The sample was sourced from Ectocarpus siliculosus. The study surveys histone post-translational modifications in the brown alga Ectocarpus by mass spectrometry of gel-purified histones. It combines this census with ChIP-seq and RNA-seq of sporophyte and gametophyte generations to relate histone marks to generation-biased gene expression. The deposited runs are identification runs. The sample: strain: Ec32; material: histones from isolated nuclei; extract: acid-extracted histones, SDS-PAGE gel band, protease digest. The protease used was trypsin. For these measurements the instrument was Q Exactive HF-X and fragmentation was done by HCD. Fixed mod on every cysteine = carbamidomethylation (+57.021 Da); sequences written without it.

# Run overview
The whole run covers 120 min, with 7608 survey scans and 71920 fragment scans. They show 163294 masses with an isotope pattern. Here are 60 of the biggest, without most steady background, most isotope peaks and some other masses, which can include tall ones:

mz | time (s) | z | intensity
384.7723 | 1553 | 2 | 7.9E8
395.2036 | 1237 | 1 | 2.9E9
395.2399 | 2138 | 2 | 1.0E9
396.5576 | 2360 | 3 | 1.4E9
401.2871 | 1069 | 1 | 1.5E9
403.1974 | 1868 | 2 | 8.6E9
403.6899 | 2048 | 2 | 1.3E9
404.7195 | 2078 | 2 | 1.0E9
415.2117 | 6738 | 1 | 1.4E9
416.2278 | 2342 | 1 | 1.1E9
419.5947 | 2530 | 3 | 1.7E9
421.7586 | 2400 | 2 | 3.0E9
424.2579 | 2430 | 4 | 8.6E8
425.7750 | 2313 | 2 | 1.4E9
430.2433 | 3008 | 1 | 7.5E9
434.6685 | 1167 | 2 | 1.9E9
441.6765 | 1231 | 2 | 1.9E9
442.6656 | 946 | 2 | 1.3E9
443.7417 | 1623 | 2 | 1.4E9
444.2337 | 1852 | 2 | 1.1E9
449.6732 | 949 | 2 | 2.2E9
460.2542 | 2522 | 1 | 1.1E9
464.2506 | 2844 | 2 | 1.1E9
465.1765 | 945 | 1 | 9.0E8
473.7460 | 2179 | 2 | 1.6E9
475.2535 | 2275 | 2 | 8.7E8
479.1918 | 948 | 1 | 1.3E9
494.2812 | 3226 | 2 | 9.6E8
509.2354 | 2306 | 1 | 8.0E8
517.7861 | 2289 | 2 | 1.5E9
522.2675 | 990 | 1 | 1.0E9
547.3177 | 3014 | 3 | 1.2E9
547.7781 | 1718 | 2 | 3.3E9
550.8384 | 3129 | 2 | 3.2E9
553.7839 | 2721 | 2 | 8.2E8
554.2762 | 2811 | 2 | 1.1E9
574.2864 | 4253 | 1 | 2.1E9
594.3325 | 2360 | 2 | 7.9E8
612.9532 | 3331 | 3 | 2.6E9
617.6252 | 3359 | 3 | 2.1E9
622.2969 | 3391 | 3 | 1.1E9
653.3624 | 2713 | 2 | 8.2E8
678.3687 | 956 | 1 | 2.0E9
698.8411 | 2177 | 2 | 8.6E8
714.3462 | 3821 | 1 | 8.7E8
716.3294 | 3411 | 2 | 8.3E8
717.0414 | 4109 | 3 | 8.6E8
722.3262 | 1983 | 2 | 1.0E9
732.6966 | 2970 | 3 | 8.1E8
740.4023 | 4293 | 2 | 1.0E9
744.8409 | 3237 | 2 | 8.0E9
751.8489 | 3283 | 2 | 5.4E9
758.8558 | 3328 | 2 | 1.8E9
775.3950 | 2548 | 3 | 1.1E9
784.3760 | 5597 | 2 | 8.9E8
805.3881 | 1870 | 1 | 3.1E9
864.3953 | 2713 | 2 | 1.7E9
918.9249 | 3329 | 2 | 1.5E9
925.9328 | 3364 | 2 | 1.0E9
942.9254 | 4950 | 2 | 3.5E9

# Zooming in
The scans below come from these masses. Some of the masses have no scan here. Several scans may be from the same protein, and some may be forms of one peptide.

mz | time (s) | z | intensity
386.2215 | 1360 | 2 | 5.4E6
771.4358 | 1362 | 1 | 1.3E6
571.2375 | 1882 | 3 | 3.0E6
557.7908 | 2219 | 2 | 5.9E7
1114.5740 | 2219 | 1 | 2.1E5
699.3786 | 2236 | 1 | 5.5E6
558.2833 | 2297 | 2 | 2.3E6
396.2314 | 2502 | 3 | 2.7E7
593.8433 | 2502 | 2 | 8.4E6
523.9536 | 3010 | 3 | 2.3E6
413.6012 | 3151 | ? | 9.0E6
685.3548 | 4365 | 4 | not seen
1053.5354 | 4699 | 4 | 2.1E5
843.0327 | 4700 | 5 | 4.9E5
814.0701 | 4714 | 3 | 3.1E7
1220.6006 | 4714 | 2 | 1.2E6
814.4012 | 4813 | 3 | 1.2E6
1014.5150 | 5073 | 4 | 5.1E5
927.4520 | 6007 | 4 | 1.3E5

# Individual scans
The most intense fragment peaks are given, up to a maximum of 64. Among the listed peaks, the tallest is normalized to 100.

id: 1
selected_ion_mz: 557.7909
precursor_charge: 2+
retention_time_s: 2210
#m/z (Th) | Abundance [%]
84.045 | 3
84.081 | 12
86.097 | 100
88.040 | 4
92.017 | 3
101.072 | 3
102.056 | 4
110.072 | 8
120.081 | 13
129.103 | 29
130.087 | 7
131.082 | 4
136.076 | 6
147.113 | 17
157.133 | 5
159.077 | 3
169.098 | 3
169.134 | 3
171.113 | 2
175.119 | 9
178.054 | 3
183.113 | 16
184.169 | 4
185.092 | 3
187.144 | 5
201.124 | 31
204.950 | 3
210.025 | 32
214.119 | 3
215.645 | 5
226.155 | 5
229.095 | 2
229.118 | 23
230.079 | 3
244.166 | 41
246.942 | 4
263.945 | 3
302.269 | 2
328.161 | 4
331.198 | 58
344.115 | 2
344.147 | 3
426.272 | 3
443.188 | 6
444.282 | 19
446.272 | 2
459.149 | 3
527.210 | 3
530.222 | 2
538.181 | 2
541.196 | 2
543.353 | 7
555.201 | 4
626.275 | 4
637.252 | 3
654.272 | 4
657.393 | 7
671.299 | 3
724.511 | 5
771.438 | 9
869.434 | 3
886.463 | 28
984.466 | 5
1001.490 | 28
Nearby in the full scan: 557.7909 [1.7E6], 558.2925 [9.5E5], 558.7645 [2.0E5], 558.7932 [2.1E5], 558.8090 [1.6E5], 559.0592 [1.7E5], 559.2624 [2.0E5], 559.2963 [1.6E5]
Suggested sequence: LDDNNVISPK, probability 99%
From: Adhesin domain-containing protein (Esi_0024_0144, D8LJ91)
Annotation: 84.081 = imm K-NH3 | 86.097 = imm L/I | 88.040 = imm D | 129.103 = y1-H2O | 130.087 = y1-NH3 | 147.113 = y1 | 185.092 = int(SP) | 201.124 = a2 | 214.119 = int(NV) | 226.155 = y2-H2O | 229.095 = int(NN) | 229.118 = b2 | 230.079 = int(DN) | 244.166 = y2 | 328.161 = int(NNV) | 331.198 = y3 | 344.147 = b3 | 426.272 = y4-H2O | 443.188 = int(DNNV) | 444.282 = y4 | 459.149 = int(DDNN) | 543.353 = y5 | 555.201 = b5-NH3 | 654.272 = b6-NH3 | 657.393 = y6 | 671.299 = b6 | 771.438 = y7 | 869.434 = y8-NH3 | 886.463 = y8 | 984.466 = y9-NH3 | 1001.490 = y9

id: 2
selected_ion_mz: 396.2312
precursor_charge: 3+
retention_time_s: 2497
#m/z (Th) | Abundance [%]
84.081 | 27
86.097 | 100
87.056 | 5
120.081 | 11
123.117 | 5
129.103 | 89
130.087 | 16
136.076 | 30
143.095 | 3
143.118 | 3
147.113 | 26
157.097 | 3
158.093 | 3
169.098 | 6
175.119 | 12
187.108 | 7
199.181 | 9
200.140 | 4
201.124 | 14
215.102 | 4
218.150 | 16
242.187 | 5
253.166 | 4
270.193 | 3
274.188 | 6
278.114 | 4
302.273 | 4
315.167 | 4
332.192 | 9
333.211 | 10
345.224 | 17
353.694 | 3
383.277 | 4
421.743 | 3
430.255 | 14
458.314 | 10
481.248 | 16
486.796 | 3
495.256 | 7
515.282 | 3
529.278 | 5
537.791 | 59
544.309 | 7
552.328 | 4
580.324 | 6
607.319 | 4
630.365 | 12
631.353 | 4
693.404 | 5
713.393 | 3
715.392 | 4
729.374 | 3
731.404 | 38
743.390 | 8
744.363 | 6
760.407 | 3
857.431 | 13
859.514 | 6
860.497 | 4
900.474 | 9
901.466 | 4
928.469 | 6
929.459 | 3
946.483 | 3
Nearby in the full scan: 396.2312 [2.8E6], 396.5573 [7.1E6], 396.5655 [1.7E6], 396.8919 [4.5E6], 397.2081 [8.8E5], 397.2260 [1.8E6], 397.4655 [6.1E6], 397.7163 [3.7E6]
Suggested sequence: VDLKTGDIAVR, probability 99%
From: Adhesin domain-containing protein (Esi_0024_0144, D8LJ91)
Annotation: 84.081 = imm K-NH3 | 86.097 = imm L/I | 158.093 = y1-NH3 | 175.119 = y1 | 187.108 = a2 | 215.102 = b2 | 274.188 = y2 | 345.224 = y3 | 421.743 = y8-NH3(2+) | 430.255 = y8(2+) | 458.314 = y4 | 486.796 = y9(2+) | 544.309 = y10(2+) | 630.365 = y6 | 713.393 = y7-H2O | 729.374 = b7 | 731.404 = y7 | 859.514 = y8

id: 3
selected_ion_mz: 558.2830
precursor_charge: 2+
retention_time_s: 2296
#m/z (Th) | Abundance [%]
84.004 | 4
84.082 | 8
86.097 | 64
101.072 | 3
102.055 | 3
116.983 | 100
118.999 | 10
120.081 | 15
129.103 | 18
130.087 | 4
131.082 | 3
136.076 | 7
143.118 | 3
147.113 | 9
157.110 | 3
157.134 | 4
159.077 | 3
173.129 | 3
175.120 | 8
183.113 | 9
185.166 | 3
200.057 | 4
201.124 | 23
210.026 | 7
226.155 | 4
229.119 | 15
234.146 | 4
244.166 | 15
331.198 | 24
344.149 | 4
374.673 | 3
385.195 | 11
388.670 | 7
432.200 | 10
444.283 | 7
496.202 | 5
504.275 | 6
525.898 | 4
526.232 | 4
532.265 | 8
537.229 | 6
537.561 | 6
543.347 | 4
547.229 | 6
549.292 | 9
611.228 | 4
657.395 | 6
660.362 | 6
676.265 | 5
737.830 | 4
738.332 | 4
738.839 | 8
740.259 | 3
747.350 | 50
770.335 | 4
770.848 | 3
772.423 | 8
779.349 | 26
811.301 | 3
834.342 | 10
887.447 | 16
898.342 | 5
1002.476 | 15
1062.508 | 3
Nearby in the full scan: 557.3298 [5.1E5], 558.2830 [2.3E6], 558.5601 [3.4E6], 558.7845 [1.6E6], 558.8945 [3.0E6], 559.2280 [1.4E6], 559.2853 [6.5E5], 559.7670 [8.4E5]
Against scan 1, this peptide measures about 0.98 Da heavier. Shared peaks include that scan's b2, b3, y1, y2, y3, y4, y5 and y6. Moved by the same mass: that scan's y7 to 772.423, y8 to 887.447, y9 to 1002.476.
Suggested sequence: LDDN[Deamidated]NVISPK, probability 95%
From: Adhesin domain-containing protein (Esi_0024_0144, D8LJ91)
Annotation: 84.082 = imm K-NH3 | 86.097 = imm L/I | 129.103 = y1-H2O | 130.087 = y1-NH3 | 147.113 = y1 | 201.124 = a2 | 226.155 = y2-H2O | 229.119 = b2 | 244.166 = y2 | 331.198 = y3 | 344.149 = b3 | 444.283 = y4 | 543.347 = y5 | 657.395 = y6 | 772.423 = y7 | 887.447 = y8 | 1002.476 = y9

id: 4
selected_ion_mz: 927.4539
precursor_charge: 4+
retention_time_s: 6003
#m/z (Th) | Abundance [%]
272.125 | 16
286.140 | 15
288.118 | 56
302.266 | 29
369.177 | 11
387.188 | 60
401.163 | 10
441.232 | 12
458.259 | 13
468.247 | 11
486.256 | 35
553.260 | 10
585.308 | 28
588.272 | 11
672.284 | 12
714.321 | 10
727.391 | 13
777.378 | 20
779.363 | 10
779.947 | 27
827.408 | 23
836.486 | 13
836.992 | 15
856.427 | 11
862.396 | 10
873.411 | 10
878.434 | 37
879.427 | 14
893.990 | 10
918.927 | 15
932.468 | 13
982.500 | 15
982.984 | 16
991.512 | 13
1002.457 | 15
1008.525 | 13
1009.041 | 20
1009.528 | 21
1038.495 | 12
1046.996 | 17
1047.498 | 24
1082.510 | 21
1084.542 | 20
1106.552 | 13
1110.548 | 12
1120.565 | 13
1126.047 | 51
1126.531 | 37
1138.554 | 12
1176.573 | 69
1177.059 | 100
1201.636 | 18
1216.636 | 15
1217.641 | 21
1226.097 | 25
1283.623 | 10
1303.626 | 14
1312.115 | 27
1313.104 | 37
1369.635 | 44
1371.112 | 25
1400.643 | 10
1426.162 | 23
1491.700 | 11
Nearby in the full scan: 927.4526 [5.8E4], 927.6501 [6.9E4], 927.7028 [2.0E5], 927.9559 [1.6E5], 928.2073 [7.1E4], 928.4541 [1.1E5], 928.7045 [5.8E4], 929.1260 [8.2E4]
Suggested sequence: TGEVVVAAELDGDVTSAELTVNHAEDSAVLEVCHR[Methyl], probability 95%
From: Adhesin domain-containing protein (Esi_0024_0144, D8LJ91)
Annotation: 272.125 = int(AAE) | 286.140 = int(GEV) | 288.118 = b3 | 369.177 = b4-H2O | 387.188 = b4 | 401.163 = int(LDGD) | 458.259 = a5 | 468.247 = b5-H2O | 486.256 = b5 | 714.321 = y5 | 727.391 = b8 | 827.408 = y6 | 856.427 = b9 | 982.500 = y17(2+) | 1038.495 = y18-NH3(2+) | 1046.996 = y18(2+) | 1047.498 = y18(2+)+i | 1082.510 = y19(2+) | 1084.542 = b11 | 1126.047 = y20(2+) | 1176.573 = y21(2+) | 1226.097 = y22(2+) | 1283.623 = y23(2+) | 1303.626 = b26-NH3(2+) | 1312.115 = b26(2+) | 1369.635 = y25(2+) | 1426.162 = y26(2+)

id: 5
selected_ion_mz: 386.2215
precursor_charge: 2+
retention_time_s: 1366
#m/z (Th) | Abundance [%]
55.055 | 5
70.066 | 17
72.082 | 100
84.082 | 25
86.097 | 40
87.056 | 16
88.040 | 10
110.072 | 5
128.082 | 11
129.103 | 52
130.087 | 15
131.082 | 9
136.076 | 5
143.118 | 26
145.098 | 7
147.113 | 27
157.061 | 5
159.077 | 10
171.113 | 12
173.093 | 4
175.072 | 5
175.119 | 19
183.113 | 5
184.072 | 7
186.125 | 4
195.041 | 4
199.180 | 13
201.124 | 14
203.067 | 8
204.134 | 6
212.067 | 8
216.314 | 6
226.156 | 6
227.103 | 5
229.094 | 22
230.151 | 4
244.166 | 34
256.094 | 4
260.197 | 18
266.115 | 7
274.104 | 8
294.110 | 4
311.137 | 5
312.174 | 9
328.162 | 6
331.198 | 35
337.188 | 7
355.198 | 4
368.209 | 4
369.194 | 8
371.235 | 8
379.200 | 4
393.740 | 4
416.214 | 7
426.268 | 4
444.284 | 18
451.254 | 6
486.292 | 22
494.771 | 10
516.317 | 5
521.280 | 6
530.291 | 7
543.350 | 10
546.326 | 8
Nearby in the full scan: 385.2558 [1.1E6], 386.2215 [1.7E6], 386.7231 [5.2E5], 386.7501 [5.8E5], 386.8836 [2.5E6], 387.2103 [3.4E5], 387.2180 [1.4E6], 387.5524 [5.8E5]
Against scan 1, the neutral mass is about 343.14 Da lighter. The peaks in common include that scan's y1, y2, y3, y4 and y5. Moved by the same mass: that scan's b6 to 328.162 (b3 here).
Suggested sequence: NNVISPK, probability 98%
From: Adhesin domain-containing protein (Esi_0024_0144, D8LJ91)
Annotation: 70.066 = imm P | 72.082 = imm V | 84.082 = imm K-NH3 | 86.097 = imm L/I | 87.056 = a1 | 129.103 = y1-H2O | 130.087 = y1-NH3 | 147.113 = y1 | 183.113 = int(IS-H2O) | 201.124 = int(IS) | 212.067 = b2-NH3 | 226.156 = y2-H2O | 229.094 = b2 | 244.166 = y2 | 311.137 = b3-NH3 | 328.162 = b3 | 331.198 = y3 | 426.268 = y4-H2O | 444.284 = y4 | 543.350 = y5

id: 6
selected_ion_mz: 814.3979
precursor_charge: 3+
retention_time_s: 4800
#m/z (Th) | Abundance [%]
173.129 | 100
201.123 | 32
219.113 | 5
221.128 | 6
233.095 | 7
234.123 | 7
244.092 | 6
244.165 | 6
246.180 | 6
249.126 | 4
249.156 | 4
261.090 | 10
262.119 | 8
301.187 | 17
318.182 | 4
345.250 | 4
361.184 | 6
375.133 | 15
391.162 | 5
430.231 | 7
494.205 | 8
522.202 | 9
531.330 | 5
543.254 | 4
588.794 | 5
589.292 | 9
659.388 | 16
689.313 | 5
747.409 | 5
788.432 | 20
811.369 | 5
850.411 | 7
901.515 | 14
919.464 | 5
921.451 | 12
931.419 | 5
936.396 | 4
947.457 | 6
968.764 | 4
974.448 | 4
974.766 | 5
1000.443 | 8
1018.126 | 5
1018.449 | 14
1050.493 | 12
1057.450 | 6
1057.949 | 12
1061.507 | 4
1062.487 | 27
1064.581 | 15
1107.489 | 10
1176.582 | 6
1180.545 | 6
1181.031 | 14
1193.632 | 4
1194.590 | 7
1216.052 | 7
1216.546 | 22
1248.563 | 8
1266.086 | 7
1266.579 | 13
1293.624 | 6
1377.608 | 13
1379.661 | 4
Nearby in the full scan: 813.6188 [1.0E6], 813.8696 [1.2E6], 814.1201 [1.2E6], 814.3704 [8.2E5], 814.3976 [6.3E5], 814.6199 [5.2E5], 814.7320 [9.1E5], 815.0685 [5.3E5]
Suggested sequence: FTAQREN[Deamidated]VDWEYLEGAWVVK, probability 55% or FTAQ[Deamidated]RENVDWEYLEGAWVVK, probability 40%
The fragments leave the site open.
From: Adhesin domain-containing protein (Esi_0024_0144, D8LJ91)
Annotation for the first candidate: 173.129 = y3(2+) | 221.128 = a2 | 246.180 = y2 | 249.126 = b2 | 345.250 = y3 | 531.330 = y4 | 588.794 = y10-NH3(2+) | 659.388 = y6 | 689.313 = b11(2+) | 788.432 = y7 | 901.515 = y8 | 919.464 = a8 | 947.457 = b8 | 1061.507 = y17(2+) | 1062.487 = b9 | 1064.581 = y9 | 1176.582 = y10-NH3 | 1193.632 = y10 | 1248.563 = b10 | 1377.608 = b11

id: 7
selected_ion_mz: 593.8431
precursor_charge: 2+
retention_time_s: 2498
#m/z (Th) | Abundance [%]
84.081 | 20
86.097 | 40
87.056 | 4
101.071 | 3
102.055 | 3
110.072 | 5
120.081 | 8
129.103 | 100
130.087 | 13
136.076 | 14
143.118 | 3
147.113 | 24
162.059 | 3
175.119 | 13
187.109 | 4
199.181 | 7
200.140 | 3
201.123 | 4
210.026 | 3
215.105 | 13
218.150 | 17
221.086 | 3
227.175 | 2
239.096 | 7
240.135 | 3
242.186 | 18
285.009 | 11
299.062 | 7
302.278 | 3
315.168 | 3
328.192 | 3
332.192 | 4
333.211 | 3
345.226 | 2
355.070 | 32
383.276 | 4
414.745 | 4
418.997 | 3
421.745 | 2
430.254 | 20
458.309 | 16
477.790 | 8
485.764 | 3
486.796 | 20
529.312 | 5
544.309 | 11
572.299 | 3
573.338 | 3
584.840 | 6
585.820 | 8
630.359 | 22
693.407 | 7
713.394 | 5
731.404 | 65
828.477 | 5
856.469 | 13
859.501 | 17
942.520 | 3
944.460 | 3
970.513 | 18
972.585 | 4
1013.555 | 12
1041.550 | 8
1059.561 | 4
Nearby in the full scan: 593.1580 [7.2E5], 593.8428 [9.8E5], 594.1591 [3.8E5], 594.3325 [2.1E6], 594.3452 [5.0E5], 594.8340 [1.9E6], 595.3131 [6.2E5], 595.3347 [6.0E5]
Same neutral mass as scan 2, in a different charge state and at about the same time. Shared peaks include scan 2's y3, y4, y6, y7, y8, y8(2+), y9(2+) and y10(2+).
Suggested sequence: VDLKTGDIAVR, probability 99%
From: Adhesin domain-containing protein (Esi_0024_0144, D8LJ91)
Annotation: 84.081 = imm K-NH3 | 86.097 = imm L/I | 175.119 = y1 | 187.109 = a2 | 215.105 = b2 | 345.226 = y3 | 421.745 = y8-NH3(2+) | 430.254 = y8(2+) | 458.309 = y4 | 477.790 = y9-H2O(2+) | 486.796 = y9(2+) | 544.309 = y10(2+) | 573.338 = y5 | 584.840 = precursor-H2O(2+) | 630.359 = y6 | 713.394 = y7-H2O | 731.404 = y7 | 859.501 = y8 | 972.585 = y9

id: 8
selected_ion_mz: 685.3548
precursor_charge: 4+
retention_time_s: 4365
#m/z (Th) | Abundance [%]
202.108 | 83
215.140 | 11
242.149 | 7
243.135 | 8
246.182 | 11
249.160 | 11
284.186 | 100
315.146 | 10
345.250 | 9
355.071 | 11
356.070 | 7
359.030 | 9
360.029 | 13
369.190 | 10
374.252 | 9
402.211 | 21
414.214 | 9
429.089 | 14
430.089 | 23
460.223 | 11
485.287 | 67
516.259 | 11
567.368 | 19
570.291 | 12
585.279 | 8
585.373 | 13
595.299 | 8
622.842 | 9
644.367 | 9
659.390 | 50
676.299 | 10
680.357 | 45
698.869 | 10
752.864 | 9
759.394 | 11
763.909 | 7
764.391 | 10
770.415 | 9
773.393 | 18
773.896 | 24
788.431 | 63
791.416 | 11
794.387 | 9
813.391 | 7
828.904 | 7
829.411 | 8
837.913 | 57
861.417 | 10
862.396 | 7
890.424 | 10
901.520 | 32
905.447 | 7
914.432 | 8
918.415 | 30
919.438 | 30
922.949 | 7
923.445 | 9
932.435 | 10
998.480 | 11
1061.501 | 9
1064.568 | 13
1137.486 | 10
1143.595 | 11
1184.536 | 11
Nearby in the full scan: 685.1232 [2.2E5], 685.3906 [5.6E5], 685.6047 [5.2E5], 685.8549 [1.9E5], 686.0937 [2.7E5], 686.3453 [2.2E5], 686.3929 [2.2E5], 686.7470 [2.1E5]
Suggested sequence: AVKFTAQRENVDWEYLEGAWVVK, probability 90%
From: Adhesin domain-containing protein (Esi_0024_0144, D8LJ91)
Annotation: 246.182 = y2 | 315.146 = int(GAW) | 345.250 = y3 | 414.214 = int(GAWV) | 622.842 = b11(2+) | 659.390 = y6 | 680.357 = b12(2+) | 764.391 = b13-H2O(2+) | 770.415 = y7-H2O | 773.393 = b13(2+) | 773.896 = b13(2+)+i | 788.431 = y7 | 828.904 = b14-H2O(2+) | 829.411 = b14-NH3(2+) | 837.913 = b14(2+) | 901.520 = y8 | 919.438 = b15(2+) | 1064.568 = y9

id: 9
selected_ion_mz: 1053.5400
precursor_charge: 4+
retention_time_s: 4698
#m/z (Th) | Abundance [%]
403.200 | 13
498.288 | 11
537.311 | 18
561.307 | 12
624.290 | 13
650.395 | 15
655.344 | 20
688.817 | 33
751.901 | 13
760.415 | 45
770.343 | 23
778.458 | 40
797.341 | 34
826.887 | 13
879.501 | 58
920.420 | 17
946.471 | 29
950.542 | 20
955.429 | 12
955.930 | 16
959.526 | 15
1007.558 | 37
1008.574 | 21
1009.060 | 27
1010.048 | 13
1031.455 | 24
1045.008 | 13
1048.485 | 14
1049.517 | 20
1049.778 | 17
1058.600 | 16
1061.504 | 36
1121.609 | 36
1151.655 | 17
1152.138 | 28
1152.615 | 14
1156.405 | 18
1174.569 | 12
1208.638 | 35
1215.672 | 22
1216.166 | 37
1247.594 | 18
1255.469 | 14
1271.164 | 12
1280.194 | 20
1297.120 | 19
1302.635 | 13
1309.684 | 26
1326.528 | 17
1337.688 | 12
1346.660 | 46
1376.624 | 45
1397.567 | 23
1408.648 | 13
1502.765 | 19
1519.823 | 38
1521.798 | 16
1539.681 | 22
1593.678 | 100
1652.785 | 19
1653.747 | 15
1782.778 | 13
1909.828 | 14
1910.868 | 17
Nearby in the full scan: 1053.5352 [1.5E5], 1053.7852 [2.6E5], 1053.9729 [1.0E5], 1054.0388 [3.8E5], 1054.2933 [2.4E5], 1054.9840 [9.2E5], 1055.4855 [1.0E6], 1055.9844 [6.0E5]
Suggested sequence: FTAQRENVDWEYLEGAWVVKGNVPLTSNGATGAISFKR, probability 99%
From: Adhesin domain-containing protein (Esi_0024_0144, D8LJ91)
Annotation: 537.311 = y4 | 561.307 = y11(2+) | 624.290 = b10(2+) | 650.395 = y5 | 655.344 = y13(2+) | 688.817 = b11(2+) | 751.901 = y15-NH3(2+) | 760.415 = y15(2+) | 770.343 = b12(2+) | 778.458 = y7 | 826.887 = b13(2+) | 879.501 = y8 | 946.471 = b8 | 950.542 = y9 | 955.429 = b16(2+) | 955.930 = b16(2+)+i | 959.526 = y19(2+) | 1007.558 = y10 | 1009.060 = y20(2+) | 1048.485 = b17(2+) | 1058.600 = y21(2+) | 1061.504 = b9 | 1121.609 = y11 | 1151.655 = y22(2+) | 1208.638 = y12 | 1215.672 = y24(2+) | 1216.166 = y24(2+)+i | 1247.594 = b10 | 1271.164 = y25-H2O(2+) | 1280.194 = y25(2+) | 1297.120 = b22(2+) | 1309.684 = y13 | 1346.660 = b23(2+) | 1376.624 = b11 | 1519.823 = y15 | 1539.681 = b12 | 1652.785 = b13

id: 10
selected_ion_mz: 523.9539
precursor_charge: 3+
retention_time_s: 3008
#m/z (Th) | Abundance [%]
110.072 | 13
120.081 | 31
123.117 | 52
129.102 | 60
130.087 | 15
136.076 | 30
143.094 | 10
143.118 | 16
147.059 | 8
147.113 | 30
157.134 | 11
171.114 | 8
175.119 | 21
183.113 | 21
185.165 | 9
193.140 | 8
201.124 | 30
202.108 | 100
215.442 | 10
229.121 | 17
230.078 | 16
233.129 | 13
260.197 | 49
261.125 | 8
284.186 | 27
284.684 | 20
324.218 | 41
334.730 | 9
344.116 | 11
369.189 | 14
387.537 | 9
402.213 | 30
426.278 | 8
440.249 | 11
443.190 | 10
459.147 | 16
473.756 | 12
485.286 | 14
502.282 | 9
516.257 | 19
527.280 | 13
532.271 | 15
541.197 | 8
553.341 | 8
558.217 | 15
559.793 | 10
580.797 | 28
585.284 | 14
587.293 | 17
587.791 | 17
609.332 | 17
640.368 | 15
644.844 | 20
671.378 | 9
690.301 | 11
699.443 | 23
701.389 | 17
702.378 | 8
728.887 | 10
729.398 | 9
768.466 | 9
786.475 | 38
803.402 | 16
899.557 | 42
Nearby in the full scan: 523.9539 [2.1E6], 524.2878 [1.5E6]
Against scan 1, the neutral mass is about 455.27 Da heavier. Shared peaks include that scan's b2 and y1. Moved by the same mass: that scan's y2 to 699.443 (y6 here), y3 to 786.475 (y7 here), y4 to 899.557 (y8 here).
Suggested sequence: LDDNNVISPKVDLK, probability 99%
From: Adhesin domain-containing protein (Esi_0024_0144, D8LJ91)
Annotation: 129.102 = y1-H2O | 130.087 = y1-NH3 | 147.113 = y1 | 201.124 = a2 | 229.121 = b2 | 260.197 = y2 | 440.249 = int(PKVD) | 443.190 = int(DNNV) | 459.147 = int(DDNN) | 671.378 = y12(2+) | 699.443 = y6 | 728.887 = y13(2+) | 768.466 = y7-H2O | 786.475 = y7 | 899.557 = y8

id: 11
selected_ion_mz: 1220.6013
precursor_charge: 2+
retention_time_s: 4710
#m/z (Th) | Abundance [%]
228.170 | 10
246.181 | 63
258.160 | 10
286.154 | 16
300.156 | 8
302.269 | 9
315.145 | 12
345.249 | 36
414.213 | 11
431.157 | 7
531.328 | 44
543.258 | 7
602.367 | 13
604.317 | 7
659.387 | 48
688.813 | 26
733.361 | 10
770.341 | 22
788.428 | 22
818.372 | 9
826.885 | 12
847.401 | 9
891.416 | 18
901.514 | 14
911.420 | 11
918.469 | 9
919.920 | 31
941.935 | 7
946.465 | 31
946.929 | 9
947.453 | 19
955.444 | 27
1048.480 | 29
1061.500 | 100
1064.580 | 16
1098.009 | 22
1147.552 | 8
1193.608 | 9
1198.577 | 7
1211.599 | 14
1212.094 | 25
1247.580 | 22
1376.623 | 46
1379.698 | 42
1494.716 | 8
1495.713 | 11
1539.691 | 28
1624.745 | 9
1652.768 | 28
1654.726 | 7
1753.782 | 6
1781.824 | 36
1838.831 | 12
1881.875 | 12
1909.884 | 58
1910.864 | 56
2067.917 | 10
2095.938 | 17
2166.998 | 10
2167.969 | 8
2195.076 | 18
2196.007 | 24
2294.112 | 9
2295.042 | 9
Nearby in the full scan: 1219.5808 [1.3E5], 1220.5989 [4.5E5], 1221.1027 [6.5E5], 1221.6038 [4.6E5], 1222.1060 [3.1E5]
Relative to scan 8, this peptide measures about 298.20 Da lighter. The peaks in common include scan 8's y2, y3, y6, y7, y8 and y9. Moved by the same mass, divided by the ion's charge: scan 8's b14(2+) to 688.813 (b11(2+) here), b15(2+) to 770.341 (b12(2+) here).
Suggested sequence: FTAQRENVDWEYLEGAWVVK, probability 99%
From: Adhesin domain-containing protein (Esi_0024_0144, D8LJ91)
Annotation: 228.170 = y2-H2O | 246.181 = y2 | 258.160 = int(WV-CO) | 286.154 = int(WV) | 300.156 = int(LEG) | 315.145 = int(GAW) | 345.249 = y3 | 414.213 = int(QRE) | 431.157 = int(DWE) | 531.328 = y4 | 602.367 = y5 | 604.317 = b5 | 659.387 = y6 | 688.813 = b11(2+) | 733.361 = b6 | 770.341 = b12(2+) | 788.428 = y7 | 818.372 = b13-NH3(2+) | 826.885 = b13(2+) | 847.401 = b7 | 891.416 = b14(2+) | 901.514 = y8 | 911.420 = b15-NH3(2+) | 919.920 = b15(2+) | 946.465 = b8 | 946.929 = b16-NH3(2+) | 955.444 = b16(2+) | 1048.480 = b17(2+) | 1061.500 = b9 | 1064.580 = y9 | 1098.009 = b18(2+) | 1147.552 = b19(2+) | 1193.608 = y10 | 1211.599 = precursor-H2O(2+) | 1212.094 = precursor-NH3(2+) | 1247.580 = b10 | 1376.623 = b11 | 1379.698 = y11 | 1494.716 = y12 | 1495.713 = y12+i | 1539.691 = b12 | 1652.768 = b13 | 1781.824 = b14 | 1838.831 = b15 | 1881.875 = a16 | 1909.884 = b16 | 2095.938 = b17 | 2294.112 = b19

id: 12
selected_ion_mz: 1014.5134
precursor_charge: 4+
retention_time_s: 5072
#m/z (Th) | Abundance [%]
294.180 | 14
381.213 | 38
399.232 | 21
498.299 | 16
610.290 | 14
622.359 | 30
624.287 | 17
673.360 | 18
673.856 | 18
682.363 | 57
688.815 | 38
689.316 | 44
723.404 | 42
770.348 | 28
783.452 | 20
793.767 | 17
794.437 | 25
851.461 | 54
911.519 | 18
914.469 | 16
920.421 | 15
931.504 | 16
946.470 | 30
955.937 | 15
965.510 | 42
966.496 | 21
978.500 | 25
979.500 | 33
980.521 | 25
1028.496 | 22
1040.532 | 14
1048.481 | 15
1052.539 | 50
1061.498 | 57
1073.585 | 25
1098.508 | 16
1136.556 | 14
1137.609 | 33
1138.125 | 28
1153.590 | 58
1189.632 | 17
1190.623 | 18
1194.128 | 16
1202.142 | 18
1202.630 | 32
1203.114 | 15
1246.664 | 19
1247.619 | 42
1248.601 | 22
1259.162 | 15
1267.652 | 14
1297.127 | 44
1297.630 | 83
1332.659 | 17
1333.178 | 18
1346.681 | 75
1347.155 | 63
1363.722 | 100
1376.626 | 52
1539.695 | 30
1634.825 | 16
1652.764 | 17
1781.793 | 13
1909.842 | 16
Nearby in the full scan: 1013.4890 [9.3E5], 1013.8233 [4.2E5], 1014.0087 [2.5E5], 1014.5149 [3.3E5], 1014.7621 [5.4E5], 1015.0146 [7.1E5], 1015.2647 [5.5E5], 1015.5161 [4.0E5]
Relative to scan 9, the neutral mass is about 156.11 Da lighter. Shared peaks include that scan's b11, b11(2+), b12, b12(2+), b13, b17(2+), b22(2+) and b23(2+). Moved by the same mass: that scan's y4 to 381.213 (y3 here), y7 to 622.359 (y6 here), y8 to 723.404 (y7 here), y9 to 794.437 (y8 here), y10 to 851.461 (y9 here).
Suggested sequence: FTAQRENVDWEYLEGAWVVKGNVPLTSNGATGAISFK, probability 99%
From: Adhesin domain-containing protein (Esi_0024_0144, D8LJ91)
Annotation: 294.180 = y2 | 381.213 = y3 | 399.232 = int(VKGN) | 622.359 = y6 | 624.287 = b10(2+) | 673.360 = y14-H2O(2+) | 673.856 = y14-NH3(2+) | 682.363 = y14(2+) | 688.815 = b11(2+) | 689.316 = b11(2+)+i | 723.404 = y7 | 770.348 = b12(2+) | 794.437 = y8 | 851.461 = y9 | 946.470 = b8 | 965.510 = y10 | 1048.481 = b17(2+) | 1052.539 = y11 | 1061.498 = b9 | 1073.585 = y21(2+) | 1136.556 = y12-NH3 | 1137.609 = y23(2+) | 1153.590 = y12 | 1202.142 = y24(2+) | 1297.127 = b22(2+) | 1297.630 = b22(2+)+i | 1346.681 = b23(2+) | 1363.722 = y14 | 1376.626 = b11 | 1539.695 = b12 | 1652.764 = b13 | 1781.793 = b14 | 1909.842 = b16

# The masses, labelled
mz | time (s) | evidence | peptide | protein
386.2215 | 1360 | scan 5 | NNVISPK | Adhesin domain-containing protein (D8LJ91)
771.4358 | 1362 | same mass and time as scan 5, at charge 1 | NNVISPK | Adhesin domain-containing protein (D8LJ91)
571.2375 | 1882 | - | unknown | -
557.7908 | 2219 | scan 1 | LDDNNVISPK | Adhesin domain-containing protein (D8LJ91)
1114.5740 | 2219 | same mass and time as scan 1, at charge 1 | LDDNNVISPK | Adhesin domain-containing protein (D8LJ91)
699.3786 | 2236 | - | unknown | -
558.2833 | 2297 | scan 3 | LDDN[Deamidated]NVISPK | Adhesin domain-containing protein (D8LJ91)
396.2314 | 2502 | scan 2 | VDLKTGDIAVR | Adhesin domain-containing protein (D8LJ91)
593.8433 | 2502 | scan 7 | VDLKTGDIAVR | Adhesin domain-containing protein (D8LJ91)
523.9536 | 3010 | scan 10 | LDDNNVISPKVDLK | Adhesin domain-containing protein (D8LJ91)
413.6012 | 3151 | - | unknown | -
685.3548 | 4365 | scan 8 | AVKFTAQRENVDWEYLEGAWVVK | Adhesin domain-containing protein (D8LJ91)
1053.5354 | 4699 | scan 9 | FTAQRENVDWEYLEGAWVVKGNVPLTSNGATGAISFKR | Adhesin domain-containing protein (D8LJ91)
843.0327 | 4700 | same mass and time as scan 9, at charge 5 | FTAQRENVDWEYLEGAWVVKGNVPLTSNGATGAISFKR | Adhesin domain-containing protein (D8LJ91)
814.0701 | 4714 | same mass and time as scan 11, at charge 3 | FTAQRENVDWEYLEGAWVVK | Adhesin domain-containing protein (D8LJ91)
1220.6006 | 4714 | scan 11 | FTAQRENVDWEYLEGAWVVK | Adhesin domain-containing protein (D8LJ91)
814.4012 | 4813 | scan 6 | FTAQREN[Deamidated]VDWEYLEGAWVVK (site uncertain) | Adhesin domain-containing protein (D8LJ91)
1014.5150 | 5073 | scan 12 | FTAQRENVDWEYLEGAWVVKGNVPLTSNGATGAISFK | Adhesin domain-containing protein (D8LJ91)
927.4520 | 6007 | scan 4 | TGEVVVAAELDGDVTSAELTVNHAEDSAVLEVCHR[Methyl] | Adhesin domain-containing protein (D8LJ91)

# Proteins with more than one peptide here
- Scans 1, 2, 3, 4, 5, 6, 7, 8, 9, 10, 11 and 12: 9 peptides of Adhesin domain-containing protein (Esi_0024_0144, D8LJ91). These scans cover residues 183-238 and 248-288 of its 292 residues.